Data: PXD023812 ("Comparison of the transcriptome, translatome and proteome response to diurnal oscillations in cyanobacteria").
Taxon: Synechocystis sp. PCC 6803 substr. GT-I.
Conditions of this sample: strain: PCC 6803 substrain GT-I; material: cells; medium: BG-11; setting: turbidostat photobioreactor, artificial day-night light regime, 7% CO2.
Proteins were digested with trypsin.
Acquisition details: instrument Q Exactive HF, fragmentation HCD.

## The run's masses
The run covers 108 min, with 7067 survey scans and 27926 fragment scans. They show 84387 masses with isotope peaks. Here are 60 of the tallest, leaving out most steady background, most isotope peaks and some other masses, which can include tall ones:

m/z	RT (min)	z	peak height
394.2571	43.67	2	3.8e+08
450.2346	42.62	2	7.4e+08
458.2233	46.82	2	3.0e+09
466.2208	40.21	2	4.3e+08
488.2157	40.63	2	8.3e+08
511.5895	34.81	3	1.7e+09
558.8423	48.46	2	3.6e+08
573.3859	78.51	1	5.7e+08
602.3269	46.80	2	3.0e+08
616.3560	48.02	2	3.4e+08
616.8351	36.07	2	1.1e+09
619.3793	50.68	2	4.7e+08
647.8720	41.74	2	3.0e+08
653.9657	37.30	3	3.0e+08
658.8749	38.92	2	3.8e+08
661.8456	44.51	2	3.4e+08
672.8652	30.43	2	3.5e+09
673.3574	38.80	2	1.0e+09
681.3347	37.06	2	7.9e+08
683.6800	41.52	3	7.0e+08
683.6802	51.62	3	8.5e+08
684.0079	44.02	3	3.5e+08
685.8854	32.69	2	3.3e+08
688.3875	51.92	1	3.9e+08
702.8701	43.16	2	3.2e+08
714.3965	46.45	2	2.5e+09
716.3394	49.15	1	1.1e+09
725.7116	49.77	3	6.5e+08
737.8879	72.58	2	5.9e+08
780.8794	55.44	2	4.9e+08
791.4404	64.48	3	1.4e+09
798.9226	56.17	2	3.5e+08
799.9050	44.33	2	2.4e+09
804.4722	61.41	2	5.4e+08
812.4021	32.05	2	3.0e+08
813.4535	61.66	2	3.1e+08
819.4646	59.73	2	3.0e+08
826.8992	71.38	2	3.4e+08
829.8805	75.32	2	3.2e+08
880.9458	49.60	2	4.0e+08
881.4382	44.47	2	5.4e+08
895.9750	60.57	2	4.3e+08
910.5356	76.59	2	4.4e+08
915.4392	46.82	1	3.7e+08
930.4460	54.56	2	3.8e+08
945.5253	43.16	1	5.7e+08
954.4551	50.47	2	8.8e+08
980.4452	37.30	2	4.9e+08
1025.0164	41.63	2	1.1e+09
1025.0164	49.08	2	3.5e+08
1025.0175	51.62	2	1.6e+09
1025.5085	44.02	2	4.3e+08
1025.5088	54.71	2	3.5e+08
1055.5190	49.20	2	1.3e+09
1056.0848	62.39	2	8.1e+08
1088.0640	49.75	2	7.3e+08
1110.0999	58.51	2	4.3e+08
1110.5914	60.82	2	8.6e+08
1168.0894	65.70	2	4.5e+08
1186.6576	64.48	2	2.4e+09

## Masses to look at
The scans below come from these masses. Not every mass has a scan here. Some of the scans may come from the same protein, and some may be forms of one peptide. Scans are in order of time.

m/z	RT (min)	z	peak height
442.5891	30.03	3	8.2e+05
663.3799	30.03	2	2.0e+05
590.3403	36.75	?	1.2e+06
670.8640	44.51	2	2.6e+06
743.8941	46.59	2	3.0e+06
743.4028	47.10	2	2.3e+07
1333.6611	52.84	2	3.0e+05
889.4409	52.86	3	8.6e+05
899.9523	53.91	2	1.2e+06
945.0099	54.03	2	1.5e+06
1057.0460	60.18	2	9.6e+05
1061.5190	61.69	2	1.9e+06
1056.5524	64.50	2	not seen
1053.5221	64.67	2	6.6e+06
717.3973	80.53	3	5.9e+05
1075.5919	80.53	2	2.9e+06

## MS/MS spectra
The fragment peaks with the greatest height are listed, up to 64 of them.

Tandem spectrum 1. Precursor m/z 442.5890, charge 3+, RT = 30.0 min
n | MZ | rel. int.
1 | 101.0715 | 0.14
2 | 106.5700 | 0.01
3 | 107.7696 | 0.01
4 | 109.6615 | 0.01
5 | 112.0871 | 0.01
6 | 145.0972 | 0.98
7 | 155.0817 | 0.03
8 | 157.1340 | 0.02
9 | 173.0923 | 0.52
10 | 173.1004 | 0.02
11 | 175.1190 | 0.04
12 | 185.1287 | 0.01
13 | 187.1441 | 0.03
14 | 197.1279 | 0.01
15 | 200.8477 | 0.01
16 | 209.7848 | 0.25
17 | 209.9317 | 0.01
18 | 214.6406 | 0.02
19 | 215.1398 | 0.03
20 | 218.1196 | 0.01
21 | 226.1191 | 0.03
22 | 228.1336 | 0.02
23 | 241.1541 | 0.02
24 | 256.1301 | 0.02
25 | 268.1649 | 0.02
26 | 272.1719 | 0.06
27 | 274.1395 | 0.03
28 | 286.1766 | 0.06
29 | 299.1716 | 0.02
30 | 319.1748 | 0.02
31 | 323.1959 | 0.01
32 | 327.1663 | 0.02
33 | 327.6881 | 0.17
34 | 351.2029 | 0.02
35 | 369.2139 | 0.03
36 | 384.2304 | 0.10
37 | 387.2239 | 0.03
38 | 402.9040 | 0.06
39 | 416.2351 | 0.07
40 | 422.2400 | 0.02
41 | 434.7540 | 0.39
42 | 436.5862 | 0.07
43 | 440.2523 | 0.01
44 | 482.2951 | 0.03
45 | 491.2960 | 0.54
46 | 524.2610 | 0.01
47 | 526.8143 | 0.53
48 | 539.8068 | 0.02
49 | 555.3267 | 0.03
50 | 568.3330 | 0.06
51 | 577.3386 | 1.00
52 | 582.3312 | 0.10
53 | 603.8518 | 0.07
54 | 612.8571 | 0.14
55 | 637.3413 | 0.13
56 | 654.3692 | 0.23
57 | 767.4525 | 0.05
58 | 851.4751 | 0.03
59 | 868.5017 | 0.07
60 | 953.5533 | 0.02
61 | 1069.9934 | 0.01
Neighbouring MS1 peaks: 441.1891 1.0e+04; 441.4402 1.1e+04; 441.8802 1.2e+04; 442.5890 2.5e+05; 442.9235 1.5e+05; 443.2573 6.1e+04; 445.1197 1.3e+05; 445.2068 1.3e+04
Matches:
  TATALTLPERPR 99%
Annotated peaks: 112.0871 (immonium R-NH3); 145.0972 (a2); 155.0817 (b2-H2O); 157.1340 (int. AL-CO); 173.0923 (b2); 175.1190 (y1); 185.1287 (int. AL); 187.1441 (int. LT-CO); 197.1279 (int. LT-H2O); 214.6406 (y3++); 215.1398 (int. LT); 256.1301 (b3-H2O); 268.1649 (int. TAL-H2O); 272.1719 (y2); 274.1395 (b3); 286.1766 (int. TAL); 319.1748 (y5-NH3++); 327.1663 (b4-H2O); 327.6881 (y5++); 384.2304 (y6++); 387.2239 (int. TALT); 434.7540 (y7++); 436.5862 (p-H2O+++); 440.2523 (b5-H2O); 482.2951 (y8-H2O++); 491.2960 (y8++); 526.8143 (y9++); 568.3330 (y10-H2O++); 577.3386 (y10++); 603.8518 (y11-H2O++); 612.8571 (y11++); 637.3413 (y5-NH3); 654.3692 (y5); 767.4525 (y6); 851.4751 (y7-NH3); 868.5017 (y7)

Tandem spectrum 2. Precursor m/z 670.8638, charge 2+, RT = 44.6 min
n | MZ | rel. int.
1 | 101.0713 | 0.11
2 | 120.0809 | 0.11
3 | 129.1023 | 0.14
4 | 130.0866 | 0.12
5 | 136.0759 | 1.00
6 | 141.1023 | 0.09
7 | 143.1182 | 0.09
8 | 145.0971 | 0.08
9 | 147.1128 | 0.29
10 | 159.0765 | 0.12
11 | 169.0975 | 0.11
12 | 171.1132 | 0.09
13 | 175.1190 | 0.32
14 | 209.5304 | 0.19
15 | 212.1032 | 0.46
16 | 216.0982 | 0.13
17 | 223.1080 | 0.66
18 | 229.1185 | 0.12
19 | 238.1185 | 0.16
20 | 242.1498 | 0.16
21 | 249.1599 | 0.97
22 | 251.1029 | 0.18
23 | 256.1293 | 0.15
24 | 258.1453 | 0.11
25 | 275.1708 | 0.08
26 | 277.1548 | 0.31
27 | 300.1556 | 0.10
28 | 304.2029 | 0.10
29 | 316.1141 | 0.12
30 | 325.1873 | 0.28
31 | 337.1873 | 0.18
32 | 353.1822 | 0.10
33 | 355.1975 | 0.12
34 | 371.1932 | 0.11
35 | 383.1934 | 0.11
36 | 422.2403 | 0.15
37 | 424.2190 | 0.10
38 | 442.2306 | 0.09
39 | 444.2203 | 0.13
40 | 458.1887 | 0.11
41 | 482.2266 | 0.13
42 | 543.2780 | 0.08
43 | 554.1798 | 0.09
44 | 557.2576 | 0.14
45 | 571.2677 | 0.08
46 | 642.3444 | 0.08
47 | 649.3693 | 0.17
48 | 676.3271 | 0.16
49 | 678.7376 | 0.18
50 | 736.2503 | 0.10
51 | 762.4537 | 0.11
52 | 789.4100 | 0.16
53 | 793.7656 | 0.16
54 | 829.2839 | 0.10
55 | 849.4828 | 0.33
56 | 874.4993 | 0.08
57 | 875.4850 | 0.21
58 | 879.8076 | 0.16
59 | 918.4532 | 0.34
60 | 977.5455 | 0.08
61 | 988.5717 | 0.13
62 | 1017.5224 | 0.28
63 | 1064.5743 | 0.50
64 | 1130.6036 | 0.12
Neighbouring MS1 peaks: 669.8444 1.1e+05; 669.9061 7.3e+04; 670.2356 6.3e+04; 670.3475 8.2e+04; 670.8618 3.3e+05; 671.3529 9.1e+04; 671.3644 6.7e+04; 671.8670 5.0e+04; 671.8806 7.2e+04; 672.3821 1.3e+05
Matches:
  LYSQSINLFQK 99%
Annotated peaks: 101.0713 (immonium Q); 120.0809 (immonium F); 129.1023 (y1-H2O); 130.0866 (y1-NH3); 136.0759 (immonium Y); 147.1128 (y1); 249.1599 (a2); 258.1453 (y2-NH3); 275.1708 (y2); 277.1548 (b2); 325.1873 (y5++); 422.2403 (y3); 649.3693 (y5); 762.4537 (y6); 849.4828 (y7); 977.5455 (y8); 1064.5743 (y9)

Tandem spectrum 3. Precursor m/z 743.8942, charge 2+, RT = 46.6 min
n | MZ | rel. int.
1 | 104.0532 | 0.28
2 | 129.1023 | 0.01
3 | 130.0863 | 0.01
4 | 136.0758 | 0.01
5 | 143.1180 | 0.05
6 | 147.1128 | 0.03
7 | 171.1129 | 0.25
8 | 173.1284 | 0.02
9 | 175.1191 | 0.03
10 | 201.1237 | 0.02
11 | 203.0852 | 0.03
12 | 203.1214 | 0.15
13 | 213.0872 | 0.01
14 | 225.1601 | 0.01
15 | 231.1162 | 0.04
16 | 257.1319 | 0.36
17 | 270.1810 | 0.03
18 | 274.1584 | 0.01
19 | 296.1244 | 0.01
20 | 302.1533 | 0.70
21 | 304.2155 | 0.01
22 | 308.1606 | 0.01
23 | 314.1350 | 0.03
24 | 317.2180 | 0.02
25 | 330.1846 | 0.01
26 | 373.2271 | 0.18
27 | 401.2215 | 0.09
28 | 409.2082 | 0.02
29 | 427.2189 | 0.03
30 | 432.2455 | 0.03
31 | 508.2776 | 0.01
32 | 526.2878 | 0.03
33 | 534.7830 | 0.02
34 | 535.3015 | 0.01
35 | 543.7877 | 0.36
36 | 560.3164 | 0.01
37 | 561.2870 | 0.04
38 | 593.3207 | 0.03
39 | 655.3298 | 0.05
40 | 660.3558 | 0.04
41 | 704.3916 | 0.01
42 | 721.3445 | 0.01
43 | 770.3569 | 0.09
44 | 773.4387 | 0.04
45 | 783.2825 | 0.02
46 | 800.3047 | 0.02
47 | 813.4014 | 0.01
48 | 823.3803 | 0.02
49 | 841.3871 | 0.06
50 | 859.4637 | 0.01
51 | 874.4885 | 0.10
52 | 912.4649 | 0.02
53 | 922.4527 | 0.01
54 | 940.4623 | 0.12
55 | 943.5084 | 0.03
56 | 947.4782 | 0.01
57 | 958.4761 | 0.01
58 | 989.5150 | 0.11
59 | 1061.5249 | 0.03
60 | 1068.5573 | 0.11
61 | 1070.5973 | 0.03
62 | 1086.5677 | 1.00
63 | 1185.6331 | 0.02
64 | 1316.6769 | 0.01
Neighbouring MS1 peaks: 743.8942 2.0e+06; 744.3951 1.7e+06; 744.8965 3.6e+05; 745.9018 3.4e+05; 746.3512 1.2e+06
Matches:
  VAMVPN(deam)TIVEDAVK 99%
Annotated peaks: 104.0532 (immonium M); 129.1023 (y1-H2O); 130.0863 (y1-NH3); 143.1180 (a2); 147.1128 (y1); 171.1129 (b2); 203.0852 (int. AM); 203.1214 (int. MV-CO); 213.0872 (int. PN(deam)); 231.1162 (int. MV); 274.1584 (a3); 296.1244 (int. PN(deam)T-H2O); 302.1533 (b3); 314.1350 (int. PN(deam)T); 317.2180 (y3); 373.2271 (a4); 401.2215 (b4); 427.2189 (int. PN(deam)TI); 432.2455 (y4); 526.2878 (int. PN(deam)TIV); 534.7830 (y10-H2O++); 543.7877 (y10++); 561.2870 (y5); 593.3207 (y11++); 655.3298 (int. PN(deam)TIVE); 660.3558 (y6); 773.4387 (y7); 874.4885 (y8); 989.5150 (y9); 1068.5573 (y10-H2O); 1086.5677 (y10); 1185.6331 (y11); 1316.6769 (y12)

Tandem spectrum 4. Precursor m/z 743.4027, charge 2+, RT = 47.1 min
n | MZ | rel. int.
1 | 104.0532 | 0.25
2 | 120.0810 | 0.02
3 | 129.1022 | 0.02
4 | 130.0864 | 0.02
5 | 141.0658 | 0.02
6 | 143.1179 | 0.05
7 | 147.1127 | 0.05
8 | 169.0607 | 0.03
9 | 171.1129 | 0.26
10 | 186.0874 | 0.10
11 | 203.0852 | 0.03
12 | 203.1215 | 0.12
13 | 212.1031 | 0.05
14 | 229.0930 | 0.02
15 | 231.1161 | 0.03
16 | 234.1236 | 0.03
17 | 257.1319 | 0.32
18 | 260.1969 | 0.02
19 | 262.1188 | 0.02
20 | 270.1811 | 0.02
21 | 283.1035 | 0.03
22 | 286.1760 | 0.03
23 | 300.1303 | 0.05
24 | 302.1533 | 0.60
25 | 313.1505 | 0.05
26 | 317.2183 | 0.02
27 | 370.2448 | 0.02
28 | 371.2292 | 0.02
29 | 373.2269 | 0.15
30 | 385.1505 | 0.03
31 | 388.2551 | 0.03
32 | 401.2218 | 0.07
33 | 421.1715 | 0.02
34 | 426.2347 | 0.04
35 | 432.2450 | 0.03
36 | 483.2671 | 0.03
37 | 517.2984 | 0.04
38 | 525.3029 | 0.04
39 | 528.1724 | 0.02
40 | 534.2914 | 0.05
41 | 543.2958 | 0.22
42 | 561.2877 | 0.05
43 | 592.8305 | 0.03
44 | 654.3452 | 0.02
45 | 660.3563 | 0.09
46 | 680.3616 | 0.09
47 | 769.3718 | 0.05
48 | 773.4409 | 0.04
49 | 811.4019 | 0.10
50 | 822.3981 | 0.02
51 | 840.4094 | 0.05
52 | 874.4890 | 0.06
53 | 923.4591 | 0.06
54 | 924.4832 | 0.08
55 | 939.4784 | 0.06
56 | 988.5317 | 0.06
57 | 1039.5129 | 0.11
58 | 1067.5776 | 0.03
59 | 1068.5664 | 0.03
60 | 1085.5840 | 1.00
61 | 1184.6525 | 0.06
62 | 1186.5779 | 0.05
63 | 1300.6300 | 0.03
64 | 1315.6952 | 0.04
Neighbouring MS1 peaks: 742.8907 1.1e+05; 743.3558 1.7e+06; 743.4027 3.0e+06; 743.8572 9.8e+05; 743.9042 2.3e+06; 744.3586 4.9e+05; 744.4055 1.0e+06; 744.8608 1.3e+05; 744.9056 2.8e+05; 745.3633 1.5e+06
Compared with scan 3, this peptide measures about 0.98 Da lighter. Shared peaks include that scan's b4, y1, y3, y4, y5, y6, y7 and y8. Moved by the same mass, divided by the ion's charge: scan 3's y9 to 988.5317, y10 to 1085.5840, y10++ to 543.2958, y11 to 1184.6525, y11++ to 592.8305.
Matches:
  VAMVPNTIVEDAVK 99%
Annotated peaks: 104.0532 (immonium M); 129.1022 (y1-H2O); 130.0864 (y1-NH3); 143.1179 (a2); 147.1127 (y1); 171.1129 (b2); 203.0852 (int. AM); 203.1215 (int. MV-CO); 212.1031 (int. PN); 231.1161 (int. MV); 302.1533 (b3); 313.1505 (int. PNT); 317.2183 (y3); 373.2269 (a4); 401.2218 (b4); 426.2347 (int. PNTI); 432.2450 (y4); 525.3029 (int. PNTIV); 534.2914 (y10-H2O++); 543.2958 (y10++); 561.2877 (y5); 592.8305 (y11++); 654.3452 (int. PNTIVE); 660.3563 (y6); 773.4409 (y7); 874.4890 (y8); 988.5317 (y9); 1067.5776 (y10-H2O); 1068.5664 (y10-NH3); 1085.5840 (y10); 1184.6525 (y11); 1315.6952 (y12)
Apparently also in the isolation window: ANNFDLMYEQIK (2+), giving 186.0874 (b2); 260.1969 (y2); 300.1303 (b3); 388.2551 (y3); 517.2984 (y4); 680.3616 (y5); 811.4019 (y6); 924.4832 (y7); 1039.5129 (y8); 1186.5779 (y9); 1300.6300 (y10)

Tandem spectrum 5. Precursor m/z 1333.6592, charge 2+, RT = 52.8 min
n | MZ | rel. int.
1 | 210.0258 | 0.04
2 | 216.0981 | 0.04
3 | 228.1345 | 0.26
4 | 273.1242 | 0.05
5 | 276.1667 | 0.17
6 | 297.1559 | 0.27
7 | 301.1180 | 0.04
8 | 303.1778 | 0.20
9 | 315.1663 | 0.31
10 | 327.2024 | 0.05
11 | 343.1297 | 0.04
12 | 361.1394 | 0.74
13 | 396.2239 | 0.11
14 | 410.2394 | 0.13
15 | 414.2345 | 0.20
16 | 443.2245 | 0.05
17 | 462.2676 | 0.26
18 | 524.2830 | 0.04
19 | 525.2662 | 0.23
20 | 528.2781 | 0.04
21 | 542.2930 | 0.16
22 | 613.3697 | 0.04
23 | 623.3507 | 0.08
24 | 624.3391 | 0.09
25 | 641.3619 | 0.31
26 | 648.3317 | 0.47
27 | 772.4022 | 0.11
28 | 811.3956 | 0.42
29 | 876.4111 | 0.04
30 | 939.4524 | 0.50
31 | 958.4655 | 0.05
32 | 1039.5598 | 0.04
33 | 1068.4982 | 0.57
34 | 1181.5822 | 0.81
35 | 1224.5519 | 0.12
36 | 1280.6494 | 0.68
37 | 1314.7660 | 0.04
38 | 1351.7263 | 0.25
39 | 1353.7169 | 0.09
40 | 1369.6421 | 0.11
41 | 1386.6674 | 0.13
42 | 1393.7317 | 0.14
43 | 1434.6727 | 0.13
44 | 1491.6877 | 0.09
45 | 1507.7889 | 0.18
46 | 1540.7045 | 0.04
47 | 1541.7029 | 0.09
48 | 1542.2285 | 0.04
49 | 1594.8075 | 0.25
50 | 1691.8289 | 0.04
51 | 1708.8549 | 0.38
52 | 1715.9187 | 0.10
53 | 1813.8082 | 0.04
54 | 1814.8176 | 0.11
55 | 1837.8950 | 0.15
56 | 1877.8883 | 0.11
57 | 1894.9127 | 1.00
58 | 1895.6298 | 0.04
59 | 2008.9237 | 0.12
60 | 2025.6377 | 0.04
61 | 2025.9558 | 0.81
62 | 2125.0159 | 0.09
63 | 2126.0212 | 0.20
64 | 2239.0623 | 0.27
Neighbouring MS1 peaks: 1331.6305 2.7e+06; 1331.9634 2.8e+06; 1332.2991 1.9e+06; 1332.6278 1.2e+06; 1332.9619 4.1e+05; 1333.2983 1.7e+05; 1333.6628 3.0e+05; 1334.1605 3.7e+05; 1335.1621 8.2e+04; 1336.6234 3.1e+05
Matches:
  VQSINVMGENSNIVLEQYGESVTR 99%
Annotated peaks: 216.0981 (int. QS); 228.1345 (b2); 276.1667 (y2); 297.1559 (b3-H2O); 315.1663 (b3); 327.2024 (int. INV); 410.2394 (b4-H2O); 414.2345 (int. SINV); 443.2245 (int. QSIN); 462.2676 (y4); 524.2830 (b5-H2O); 525.2662 (b5-NH3); 542.2930 (b5); 613.3697 (a6); 623.3507 (b6-H2O); 624.3391 (b6-NH3); 641.3619 (b6); 648.3317 (y6); 772.4022 (b7); 811.3956 (y7); 939.4524 (y8); 958.4655 (b9); 1068.4982 (y9); 1181.5822 (y10); 1280.6494 (y11); 1369.6421 (b13-NH3); 1386.6674 (b13); 1393.7317 (y12); 1507.7889 (y13); 1594.8075 (y14); 1691.8289 (y15-NH3); 1708.8549 (y15); 1837.8950 (y16); 1877.8883 (y17-NH3); 1894.9127 (y17); 2008.9237 (y18-NH3); 2025.9558 (y18); 2125.0159 (y19); 2126.0212 (y19 isotope); 2239.0623 (y20)

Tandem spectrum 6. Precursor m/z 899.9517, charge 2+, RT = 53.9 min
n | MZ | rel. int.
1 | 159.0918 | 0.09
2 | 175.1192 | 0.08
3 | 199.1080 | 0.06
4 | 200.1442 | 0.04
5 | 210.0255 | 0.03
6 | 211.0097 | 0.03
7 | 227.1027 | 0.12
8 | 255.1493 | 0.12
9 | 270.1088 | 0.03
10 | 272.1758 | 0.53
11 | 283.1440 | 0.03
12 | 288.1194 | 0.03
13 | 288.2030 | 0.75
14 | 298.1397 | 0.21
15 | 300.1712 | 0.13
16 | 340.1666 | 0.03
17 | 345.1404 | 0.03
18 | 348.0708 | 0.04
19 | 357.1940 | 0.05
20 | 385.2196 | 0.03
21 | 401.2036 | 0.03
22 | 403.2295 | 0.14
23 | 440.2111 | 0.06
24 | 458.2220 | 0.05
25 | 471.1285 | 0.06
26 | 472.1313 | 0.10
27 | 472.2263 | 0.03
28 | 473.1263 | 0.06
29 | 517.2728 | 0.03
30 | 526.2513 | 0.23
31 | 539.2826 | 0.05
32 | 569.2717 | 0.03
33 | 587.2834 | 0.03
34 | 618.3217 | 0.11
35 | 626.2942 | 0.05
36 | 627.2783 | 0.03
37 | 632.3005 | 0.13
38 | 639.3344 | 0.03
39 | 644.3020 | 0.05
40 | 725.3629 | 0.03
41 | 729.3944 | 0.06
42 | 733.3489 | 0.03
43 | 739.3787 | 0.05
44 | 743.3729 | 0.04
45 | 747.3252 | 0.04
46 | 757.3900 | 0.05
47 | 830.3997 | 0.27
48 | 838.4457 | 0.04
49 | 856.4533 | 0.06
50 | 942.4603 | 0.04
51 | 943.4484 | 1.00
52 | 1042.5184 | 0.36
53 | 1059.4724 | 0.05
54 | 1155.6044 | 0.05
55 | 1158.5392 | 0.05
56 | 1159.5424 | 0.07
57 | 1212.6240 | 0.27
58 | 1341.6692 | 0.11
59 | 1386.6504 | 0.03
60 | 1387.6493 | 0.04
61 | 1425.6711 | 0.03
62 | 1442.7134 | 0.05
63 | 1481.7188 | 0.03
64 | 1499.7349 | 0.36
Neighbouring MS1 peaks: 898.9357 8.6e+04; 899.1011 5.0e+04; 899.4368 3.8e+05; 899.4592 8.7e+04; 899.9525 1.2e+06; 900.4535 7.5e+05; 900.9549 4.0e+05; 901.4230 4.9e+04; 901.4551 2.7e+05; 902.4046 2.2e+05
Matches:
  WIGTEGIVPVDNDN(deam)LR 98%
Annotated peaks: 159.0918 (immonium W); 175.1192 (y1); 270.1088 (int. GTE-H2O); 272.1758 (a2); 288.1194 (int. GTE); 288.2030 (y2); 300.1712 (b2); 345.1404 (int. GTEG); 357.1940 (b3); 385.2196 (y3-H2O); 401.2036 (int. IGTE); 403.2295 (y3); 472.2263 (y8++); 569.2717 (b5-H2O); 587.2834 (b5); 626.2942 (b6-H2O); 632.3005 (y5); 644.3020 (b6); 729.3944 (a7); 739.3787 (b7-H2O); 747.3252 (y6); 757.3900 (b7); 838.4457 (b8-H2O); 856.4533 (b8); 943.4484 (y8); 1042.5184 (y9); 1155.6044 (y10); 1212.6240 (y11); 1341.6692 (y12); 1442.7134 (y13); 1481.7188 (y14-H2O); 1499.7349 (y14)

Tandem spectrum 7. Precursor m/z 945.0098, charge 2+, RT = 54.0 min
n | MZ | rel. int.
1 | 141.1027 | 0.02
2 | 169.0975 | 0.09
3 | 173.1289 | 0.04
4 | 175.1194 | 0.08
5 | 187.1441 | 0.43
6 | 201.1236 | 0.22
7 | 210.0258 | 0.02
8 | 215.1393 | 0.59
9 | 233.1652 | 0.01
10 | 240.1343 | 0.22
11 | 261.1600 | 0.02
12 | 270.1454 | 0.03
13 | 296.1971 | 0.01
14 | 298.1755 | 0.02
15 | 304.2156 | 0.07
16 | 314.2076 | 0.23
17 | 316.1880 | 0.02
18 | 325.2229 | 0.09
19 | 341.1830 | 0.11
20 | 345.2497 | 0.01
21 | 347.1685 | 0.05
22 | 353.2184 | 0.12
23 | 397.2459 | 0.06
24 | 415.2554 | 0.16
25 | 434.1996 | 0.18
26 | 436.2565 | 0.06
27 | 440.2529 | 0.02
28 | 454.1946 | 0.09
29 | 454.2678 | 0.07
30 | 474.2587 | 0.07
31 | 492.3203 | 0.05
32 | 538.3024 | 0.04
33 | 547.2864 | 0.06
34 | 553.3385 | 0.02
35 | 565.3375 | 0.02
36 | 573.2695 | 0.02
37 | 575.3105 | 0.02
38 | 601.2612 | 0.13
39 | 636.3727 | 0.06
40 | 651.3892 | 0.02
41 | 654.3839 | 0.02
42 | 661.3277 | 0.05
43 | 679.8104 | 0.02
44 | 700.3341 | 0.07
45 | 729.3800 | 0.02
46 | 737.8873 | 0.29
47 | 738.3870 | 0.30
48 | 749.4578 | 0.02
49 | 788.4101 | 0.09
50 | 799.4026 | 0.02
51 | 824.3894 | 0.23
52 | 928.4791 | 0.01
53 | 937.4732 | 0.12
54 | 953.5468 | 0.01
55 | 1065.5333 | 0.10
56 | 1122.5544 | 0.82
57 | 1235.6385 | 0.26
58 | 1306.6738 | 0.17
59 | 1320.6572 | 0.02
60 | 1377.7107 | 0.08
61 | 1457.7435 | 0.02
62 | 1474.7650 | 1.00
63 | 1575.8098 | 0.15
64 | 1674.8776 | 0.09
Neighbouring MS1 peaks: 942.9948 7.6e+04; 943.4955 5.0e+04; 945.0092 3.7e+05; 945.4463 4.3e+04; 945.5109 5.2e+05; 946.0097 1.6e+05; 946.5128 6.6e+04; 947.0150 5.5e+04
Matches:
  TIVTPAAIGQIYNISGDR 99%
Annotated peaks: 141.1027 (int. PA-CO); 169.0975 (int. PA); 173.1289 (int. VT-CO); 175.1194 (y1); 187.1441 (a2); 201.1236 (int. VT); 215.1393 (b2); 240.1343 (int. PAA); 270.1454 (int. TPA); 296.1971 (b3-H2O); 298.1755 (int. VTP); 314.2076 (b3); 341.1830 (int. TPAA); 347.1685 (y3); 353.2184 (int. PAAI); 397.2459 (b4-H2O); 415.2554 (b4); 434.1996 (y4); 538.3024 (int. PAAIGQ); 547.2864 (y5); 565.3375 (b6-H2O); 636.3727 (b7-H2O); 654.3839 (b7); 661.3277 (y6); 729.3800 (y14-NH3++); 737.8873 (y14++); 738.3870 (y14++ isotope); 749.4578 (b8-H2O); 788.4101 (y15++); 824.3894 (y7); 937.4732 (y8); 1065.5333 (y9); 1122.5544 (y10); 1235.6385 (y11); 1306.6738 (y12); 1377.7107 (y13); 1457.7435 (y14-NH3); 1474.7650 (y14); 1575.8098 (y15); 1674.8776 (y16)

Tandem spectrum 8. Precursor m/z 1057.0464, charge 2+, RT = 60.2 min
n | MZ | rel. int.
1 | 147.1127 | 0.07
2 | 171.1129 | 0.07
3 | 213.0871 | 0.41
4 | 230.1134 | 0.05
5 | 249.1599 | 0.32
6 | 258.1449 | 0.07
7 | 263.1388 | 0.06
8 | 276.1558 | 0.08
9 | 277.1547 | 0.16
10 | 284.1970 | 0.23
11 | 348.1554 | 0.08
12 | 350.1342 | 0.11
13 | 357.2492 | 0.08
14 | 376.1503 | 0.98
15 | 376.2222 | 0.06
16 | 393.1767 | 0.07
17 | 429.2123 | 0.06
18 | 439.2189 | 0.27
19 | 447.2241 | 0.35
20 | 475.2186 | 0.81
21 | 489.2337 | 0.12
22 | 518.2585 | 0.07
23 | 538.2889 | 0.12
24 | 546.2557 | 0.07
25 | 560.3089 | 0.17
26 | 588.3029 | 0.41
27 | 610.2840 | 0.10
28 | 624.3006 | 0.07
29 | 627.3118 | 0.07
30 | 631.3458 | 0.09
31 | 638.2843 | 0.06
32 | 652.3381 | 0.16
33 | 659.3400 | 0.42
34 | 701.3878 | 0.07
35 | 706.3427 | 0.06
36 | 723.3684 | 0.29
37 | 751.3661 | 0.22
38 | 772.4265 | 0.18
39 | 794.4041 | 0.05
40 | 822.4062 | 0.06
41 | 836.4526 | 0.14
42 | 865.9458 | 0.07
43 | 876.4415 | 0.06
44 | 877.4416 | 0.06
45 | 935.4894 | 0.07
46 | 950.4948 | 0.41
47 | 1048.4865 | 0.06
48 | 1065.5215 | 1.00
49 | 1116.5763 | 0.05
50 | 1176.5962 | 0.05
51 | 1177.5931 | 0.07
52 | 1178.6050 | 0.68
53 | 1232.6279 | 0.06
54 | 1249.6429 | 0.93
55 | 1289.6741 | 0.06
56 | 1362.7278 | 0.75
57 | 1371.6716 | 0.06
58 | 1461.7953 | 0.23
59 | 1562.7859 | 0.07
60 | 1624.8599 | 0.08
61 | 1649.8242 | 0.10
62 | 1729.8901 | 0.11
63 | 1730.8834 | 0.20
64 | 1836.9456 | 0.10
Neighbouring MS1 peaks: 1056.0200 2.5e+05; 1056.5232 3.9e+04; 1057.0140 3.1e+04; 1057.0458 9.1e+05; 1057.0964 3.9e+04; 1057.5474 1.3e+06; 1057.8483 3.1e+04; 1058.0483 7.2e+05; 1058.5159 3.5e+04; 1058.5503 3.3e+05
Matches:
  LYPDYVIALN(deam)NLANVYEK 95%
Annotated peaks: 147.1127 (y1); 213.0871 (int. PD); 249.1599 (a2); 258.1449 (y2-H2O); 263.1388 (int. YV); 276.1558 (y2); 277.1547 (b2); 284.1970 (int. VIA); 376.1503 (int. YPD); 376.2222 (int. YVI); 439.2189 (y3); 475.2186 (int. PDYV); 489.2337 (b4); 538.2889 (y4); 588.3029 (int. PDYVI); 659.3400 (int. PDYVIA); 706.3427 (y6-NH3); 723.3684 (y6); 751.3661 (b6); 836.4526 (y7); 935.4894 (b8); 950.4948 (y8); 1048.4865 (y9-NH3); 1065.5215 (y9); 1178.6050 (y10); 1249.6429 (y11); 1362.7278 (y12); 1461.7953 (y13); 1624.8599 (y14); 1836.9456 (y16)

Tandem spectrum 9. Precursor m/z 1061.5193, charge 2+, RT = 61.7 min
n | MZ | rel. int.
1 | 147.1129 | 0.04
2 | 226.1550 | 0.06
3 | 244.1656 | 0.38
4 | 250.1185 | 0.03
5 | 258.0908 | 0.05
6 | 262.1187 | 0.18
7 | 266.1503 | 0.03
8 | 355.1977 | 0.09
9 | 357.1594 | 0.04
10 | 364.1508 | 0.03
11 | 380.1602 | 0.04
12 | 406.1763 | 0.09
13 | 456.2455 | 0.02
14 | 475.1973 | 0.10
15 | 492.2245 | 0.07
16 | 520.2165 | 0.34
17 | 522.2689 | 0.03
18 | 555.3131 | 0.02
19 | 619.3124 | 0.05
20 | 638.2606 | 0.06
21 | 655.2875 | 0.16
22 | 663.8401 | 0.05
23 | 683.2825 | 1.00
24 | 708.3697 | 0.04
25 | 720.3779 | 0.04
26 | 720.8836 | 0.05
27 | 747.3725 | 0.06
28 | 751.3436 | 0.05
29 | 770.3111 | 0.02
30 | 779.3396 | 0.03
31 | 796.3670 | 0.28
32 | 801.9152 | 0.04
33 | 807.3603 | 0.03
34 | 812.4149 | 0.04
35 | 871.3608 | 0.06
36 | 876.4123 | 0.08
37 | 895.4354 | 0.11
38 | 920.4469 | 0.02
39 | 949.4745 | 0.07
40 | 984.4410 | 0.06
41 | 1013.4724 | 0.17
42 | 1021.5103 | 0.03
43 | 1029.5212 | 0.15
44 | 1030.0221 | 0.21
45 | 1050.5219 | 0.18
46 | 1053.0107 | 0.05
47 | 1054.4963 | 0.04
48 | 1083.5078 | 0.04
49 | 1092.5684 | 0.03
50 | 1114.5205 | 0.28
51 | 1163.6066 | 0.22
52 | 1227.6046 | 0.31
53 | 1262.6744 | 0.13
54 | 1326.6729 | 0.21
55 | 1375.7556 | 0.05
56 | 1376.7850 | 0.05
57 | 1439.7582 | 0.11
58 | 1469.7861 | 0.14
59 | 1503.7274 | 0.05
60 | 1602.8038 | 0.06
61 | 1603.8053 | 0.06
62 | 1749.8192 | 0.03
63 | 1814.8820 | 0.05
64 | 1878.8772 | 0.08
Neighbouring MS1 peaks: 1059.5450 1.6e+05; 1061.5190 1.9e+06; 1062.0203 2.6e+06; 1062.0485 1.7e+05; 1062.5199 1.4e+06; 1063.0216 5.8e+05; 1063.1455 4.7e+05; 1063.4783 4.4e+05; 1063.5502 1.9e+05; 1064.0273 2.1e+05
Matches:
  (pyro)-QFFNYLVITHEQVM(ox)EPK 99%
Annotated peaks: 147.1129 (y1); 226.1550 (y2-H2O); 244.1656 (y2); 262.1187 (int. FN); 355.1977 (y3-H2O); 406.1763 (b3); 456.2455 (y4-CH4SO); 492.2245 (a4); 520.2165 (b4); 555.3131 (y5-CH4SO); 619.3124 (y5); 655.2875 (a5); 663.8401 (y11++); 683.2825 (b5); 720.3779 (y12++); 720.8836 (y12++ isotope); 747.3725 (y6); 779.3396 (b6-NH3); 796.3670 (b6); 812.4149 (y7-CH4SO); 876.4123 (y7); 895.4354 (b7); 949.4745 (y8-CH4SO); 1013.4724 (y8); 1029.5212 (p-CH4SO++); 1030.0221 (p-CH4SO++ isotope); 1050.5219 (y9-CH4SO); 1053.0107 (p-NH3++); 1114.5205 (y9); 1163.6066 (y10-CH4SO); 1227.6046 (y10); 1262.6744 (y11-CH4SO); 1326.6729 (y11); 1375.7556 (y12-CH4SO); 1439.7582 (y12); 1503.7274 (b12); 1602.8038 (b13); 1603.8053 (b13 isotope); 1749.8192 (b14); 1814.8820 (b15-CH4SO); 1878.8772 (b15)

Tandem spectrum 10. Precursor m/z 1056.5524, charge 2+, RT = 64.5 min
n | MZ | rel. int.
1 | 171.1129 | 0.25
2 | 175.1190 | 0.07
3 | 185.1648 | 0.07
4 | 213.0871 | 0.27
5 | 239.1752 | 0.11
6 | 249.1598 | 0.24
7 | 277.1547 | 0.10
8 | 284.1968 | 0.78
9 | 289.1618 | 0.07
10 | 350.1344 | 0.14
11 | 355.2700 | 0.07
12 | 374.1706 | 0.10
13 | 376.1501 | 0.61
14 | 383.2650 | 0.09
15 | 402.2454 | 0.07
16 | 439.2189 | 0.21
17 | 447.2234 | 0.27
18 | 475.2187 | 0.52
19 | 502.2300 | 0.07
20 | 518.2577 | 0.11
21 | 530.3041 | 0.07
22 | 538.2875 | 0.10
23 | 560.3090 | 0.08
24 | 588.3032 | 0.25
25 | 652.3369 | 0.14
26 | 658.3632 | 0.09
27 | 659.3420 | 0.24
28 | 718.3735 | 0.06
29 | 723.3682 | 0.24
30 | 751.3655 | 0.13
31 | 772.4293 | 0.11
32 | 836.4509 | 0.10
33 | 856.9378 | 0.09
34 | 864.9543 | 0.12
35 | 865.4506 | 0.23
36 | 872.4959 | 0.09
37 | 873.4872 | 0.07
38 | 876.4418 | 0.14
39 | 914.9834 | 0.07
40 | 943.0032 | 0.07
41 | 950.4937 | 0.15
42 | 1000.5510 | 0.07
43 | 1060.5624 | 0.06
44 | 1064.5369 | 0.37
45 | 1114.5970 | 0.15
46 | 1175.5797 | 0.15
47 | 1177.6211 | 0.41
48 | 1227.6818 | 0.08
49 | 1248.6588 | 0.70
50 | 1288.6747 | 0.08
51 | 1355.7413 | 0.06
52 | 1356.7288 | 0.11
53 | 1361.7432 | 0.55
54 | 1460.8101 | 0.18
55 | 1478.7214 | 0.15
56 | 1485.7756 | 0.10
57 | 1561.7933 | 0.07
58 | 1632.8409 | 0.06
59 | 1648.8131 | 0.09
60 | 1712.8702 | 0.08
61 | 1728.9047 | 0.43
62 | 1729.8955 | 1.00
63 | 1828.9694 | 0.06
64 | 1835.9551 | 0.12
Relative to scan 8, this peptide measures about 0.99 Da lighter. Recurring here: that scan's b2, b6, y3, y4, y6, y7 and y8. Shifted by that mass: that scan's y9 to 1064.5369, y10 to 1177.6211, y11 to 1248.6588, y12 to 1361.7432, y13 to 1460.8101.
Matches:
  LYPDYVIALNNLANVYEK 99%
Annotated peaks: 249.1598 (a2); 277.1547 (b2); 284.1968 (int. VIA); 376.1501 (int. YPD); 439.2189 (y3); 475.2187 (int. PDYV); 538.2875 (y4); 588.3032 (int. PDYVI); 652.3369 (y5); 659.3420 (int. PDYVIA); 723.3682 (y6); 751.3655 (b6); 836.4509 (y7); 950.4937 (y8); 1064.5369 (y9); 1177.6211 (y10); 1248.6588 (y11); 1361.7432 (y12); 1460.8101 (y13); 1835.9551 (y16)

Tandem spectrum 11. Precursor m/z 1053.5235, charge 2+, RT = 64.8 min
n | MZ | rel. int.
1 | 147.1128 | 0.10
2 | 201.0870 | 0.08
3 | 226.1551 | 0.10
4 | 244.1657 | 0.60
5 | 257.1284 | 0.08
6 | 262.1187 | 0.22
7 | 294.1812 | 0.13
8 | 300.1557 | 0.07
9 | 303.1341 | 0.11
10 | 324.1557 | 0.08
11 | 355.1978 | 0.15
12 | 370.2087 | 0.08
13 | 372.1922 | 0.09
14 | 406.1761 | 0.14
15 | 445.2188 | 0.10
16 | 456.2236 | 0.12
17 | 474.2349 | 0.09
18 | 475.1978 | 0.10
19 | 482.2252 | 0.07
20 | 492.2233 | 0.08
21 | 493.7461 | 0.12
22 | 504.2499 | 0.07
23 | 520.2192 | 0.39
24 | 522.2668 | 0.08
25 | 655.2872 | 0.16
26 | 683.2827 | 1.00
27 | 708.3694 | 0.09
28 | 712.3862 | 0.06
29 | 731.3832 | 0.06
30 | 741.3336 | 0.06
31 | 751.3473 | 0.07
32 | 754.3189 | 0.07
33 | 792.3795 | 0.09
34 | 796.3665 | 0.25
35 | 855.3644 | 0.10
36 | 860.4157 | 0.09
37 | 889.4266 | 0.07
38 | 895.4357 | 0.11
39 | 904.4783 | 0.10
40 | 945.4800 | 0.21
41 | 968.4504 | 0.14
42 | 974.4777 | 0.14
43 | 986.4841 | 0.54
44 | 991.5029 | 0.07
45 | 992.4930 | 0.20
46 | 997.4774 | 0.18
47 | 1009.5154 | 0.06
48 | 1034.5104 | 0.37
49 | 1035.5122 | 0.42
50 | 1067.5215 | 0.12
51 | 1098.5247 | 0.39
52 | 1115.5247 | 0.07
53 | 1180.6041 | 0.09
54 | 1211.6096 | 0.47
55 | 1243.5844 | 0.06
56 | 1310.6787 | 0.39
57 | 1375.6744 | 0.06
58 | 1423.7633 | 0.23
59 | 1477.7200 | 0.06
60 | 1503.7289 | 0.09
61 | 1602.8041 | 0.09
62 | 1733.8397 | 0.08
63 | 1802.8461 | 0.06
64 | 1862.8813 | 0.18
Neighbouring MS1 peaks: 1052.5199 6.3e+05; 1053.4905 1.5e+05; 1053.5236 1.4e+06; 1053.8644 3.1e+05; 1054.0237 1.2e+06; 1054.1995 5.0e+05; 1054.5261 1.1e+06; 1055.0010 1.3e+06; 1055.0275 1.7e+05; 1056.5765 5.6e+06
Compared with scan 9, the neutral mass is about 15.99 Da lighter. The peaks in common include that scan's b4, b5, b6, b7, b12, b13, y1 and y2. Moved by the same mass: scan 9's b14 to 1733.8397, b15 to 1862.8813, y6 to 731.3832, y7 to 860.4157, y8 to 997.4774.
Matches:
  (pyro)-QFFNYLVITHEQVMEPK 99%
Annotated peaks: 147.1128 (y1); 226.1551 (y2-H2O); 244.1657 (y2); 262.1187 (int. FN); 355.1978 (y3-H2O); 406.1761 (b3); 492.2233 (a4); 504.2499 (y4); 520.2192 (b4); 655.2872 (a5); 683.2827 (b5); 712.3862 (y12++); 731.3832 (y6); 796.3665 (b6); 860.4157 (y7); 895.4357 (b7); 997.4774 (y8); 1098.5247 (y9); 1211.6096 (y10); 1310.6787 (y11); 1375.6744 (b11); 1423.7633 (y12); 1503.7289 (b12); 1602.8041 (b13); 1733.8397 (b14); 1862.8813 (b15)

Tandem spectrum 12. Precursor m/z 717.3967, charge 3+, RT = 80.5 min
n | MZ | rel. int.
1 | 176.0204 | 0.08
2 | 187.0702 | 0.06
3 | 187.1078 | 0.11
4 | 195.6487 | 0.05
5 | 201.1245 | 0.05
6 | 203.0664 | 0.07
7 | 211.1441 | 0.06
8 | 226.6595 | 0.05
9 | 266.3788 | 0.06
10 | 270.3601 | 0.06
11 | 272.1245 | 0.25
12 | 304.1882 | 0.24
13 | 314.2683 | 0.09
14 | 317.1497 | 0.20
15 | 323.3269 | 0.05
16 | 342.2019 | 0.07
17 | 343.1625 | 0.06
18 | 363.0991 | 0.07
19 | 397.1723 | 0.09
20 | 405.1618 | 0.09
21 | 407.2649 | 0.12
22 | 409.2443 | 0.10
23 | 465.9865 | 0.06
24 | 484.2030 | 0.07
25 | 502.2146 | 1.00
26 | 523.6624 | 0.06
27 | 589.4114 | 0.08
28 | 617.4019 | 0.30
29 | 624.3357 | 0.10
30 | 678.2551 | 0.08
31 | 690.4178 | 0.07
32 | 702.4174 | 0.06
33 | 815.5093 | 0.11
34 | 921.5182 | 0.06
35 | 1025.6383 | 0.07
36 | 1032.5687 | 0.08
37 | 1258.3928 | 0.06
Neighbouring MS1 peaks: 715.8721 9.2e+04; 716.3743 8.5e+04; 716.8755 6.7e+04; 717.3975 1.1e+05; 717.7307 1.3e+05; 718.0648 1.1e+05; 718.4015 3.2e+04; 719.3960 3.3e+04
Matches:
  DVGAPALPPLTPPVLPIPPSDS 90%
Annotated peaks: 187.1078 (a2); 203.0664 (y2-H2O); 211.1441 (int. LP); 272.1245 (b3); 343.1625 (b4); 397.1723 (int. PPSD); 405.1618 (y4); 407.2649 (int. PPVL); 409.2443 (int. PPLT); 484.2030 (y5-H2O); 502.2146 (y5); 617.4019 (int. PPVLPI); 624.3357 (b7); 1032.5687 (b11)

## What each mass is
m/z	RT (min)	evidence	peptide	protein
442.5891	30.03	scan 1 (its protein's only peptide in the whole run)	TATALTLPERPR	ndhG (rests on one peptide)
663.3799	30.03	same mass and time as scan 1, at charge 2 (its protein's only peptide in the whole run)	TATALTLPERPR	ndhG (rests on one peptide)
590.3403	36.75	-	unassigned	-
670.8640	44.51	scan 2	LYSQSINLFQK	ycf37
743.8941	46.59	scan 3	VAMVPN(deam)TIVEDAVK	Sll1762 protein (P73643)
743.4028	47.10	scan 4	VAMVPNTIVEDAVK	Sll1762 protein (P73643)
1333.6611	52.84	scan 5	VQSINVMGENSNIVLEQYGESVTR	Sll1949 protein (P73819)
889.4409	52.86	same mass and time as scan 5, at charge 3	VQSINVMGENSNIVLEQYGESVTR	Sll1949 protein (P73819)
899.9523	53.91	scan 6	WIGTEGIVPVDNDN(deam)LR	Sll1762 protein (P73643)
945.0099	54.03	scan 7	TIVTPAAIGQIYNISGDR	UDP-glucose 4-epimerase (P73424)
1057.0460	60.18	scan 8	LYPDYVIALN(deam)NLANVYEK	ycf37
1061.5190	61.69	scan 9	(pyro)-QFFNYLVITHEQVM(ox)EPK	Sll1762 protein (P73643)
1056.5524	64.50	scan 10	LYPDYVIALNNLANVYEK	ycf37
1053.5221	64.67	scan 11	(pyro)-QFFNYLVITHEQVMEPK	Sll1762 protein (P73643)
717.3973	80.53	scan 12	DVGAPALPPLTPPVLPIPPSDS	Sll1949 protein (P73819)
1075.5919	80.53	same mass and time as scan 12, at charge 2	DVGAPALPPLTPPVLPIPPSDS	Sll1949 protein (P73819)

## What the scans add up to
- Scans 2, 8 and 10: 2 peptides of Ycf37 gene product (ycf37, Q55551). These scans cover residues 67-77 and 120-137 of its 175 residues.
- Scans 3, 4, 6, 9 and 11: 3 peptides of Sll1762 protein (sll1762, P73643). These scans cover residues 233-246 and 347-379 of its 382 residues.
- Scans 5 and 12: 2 peptides of Sll1949 protein (sll1949, P73819). These scans cover residues 202-247 of its 247 residues.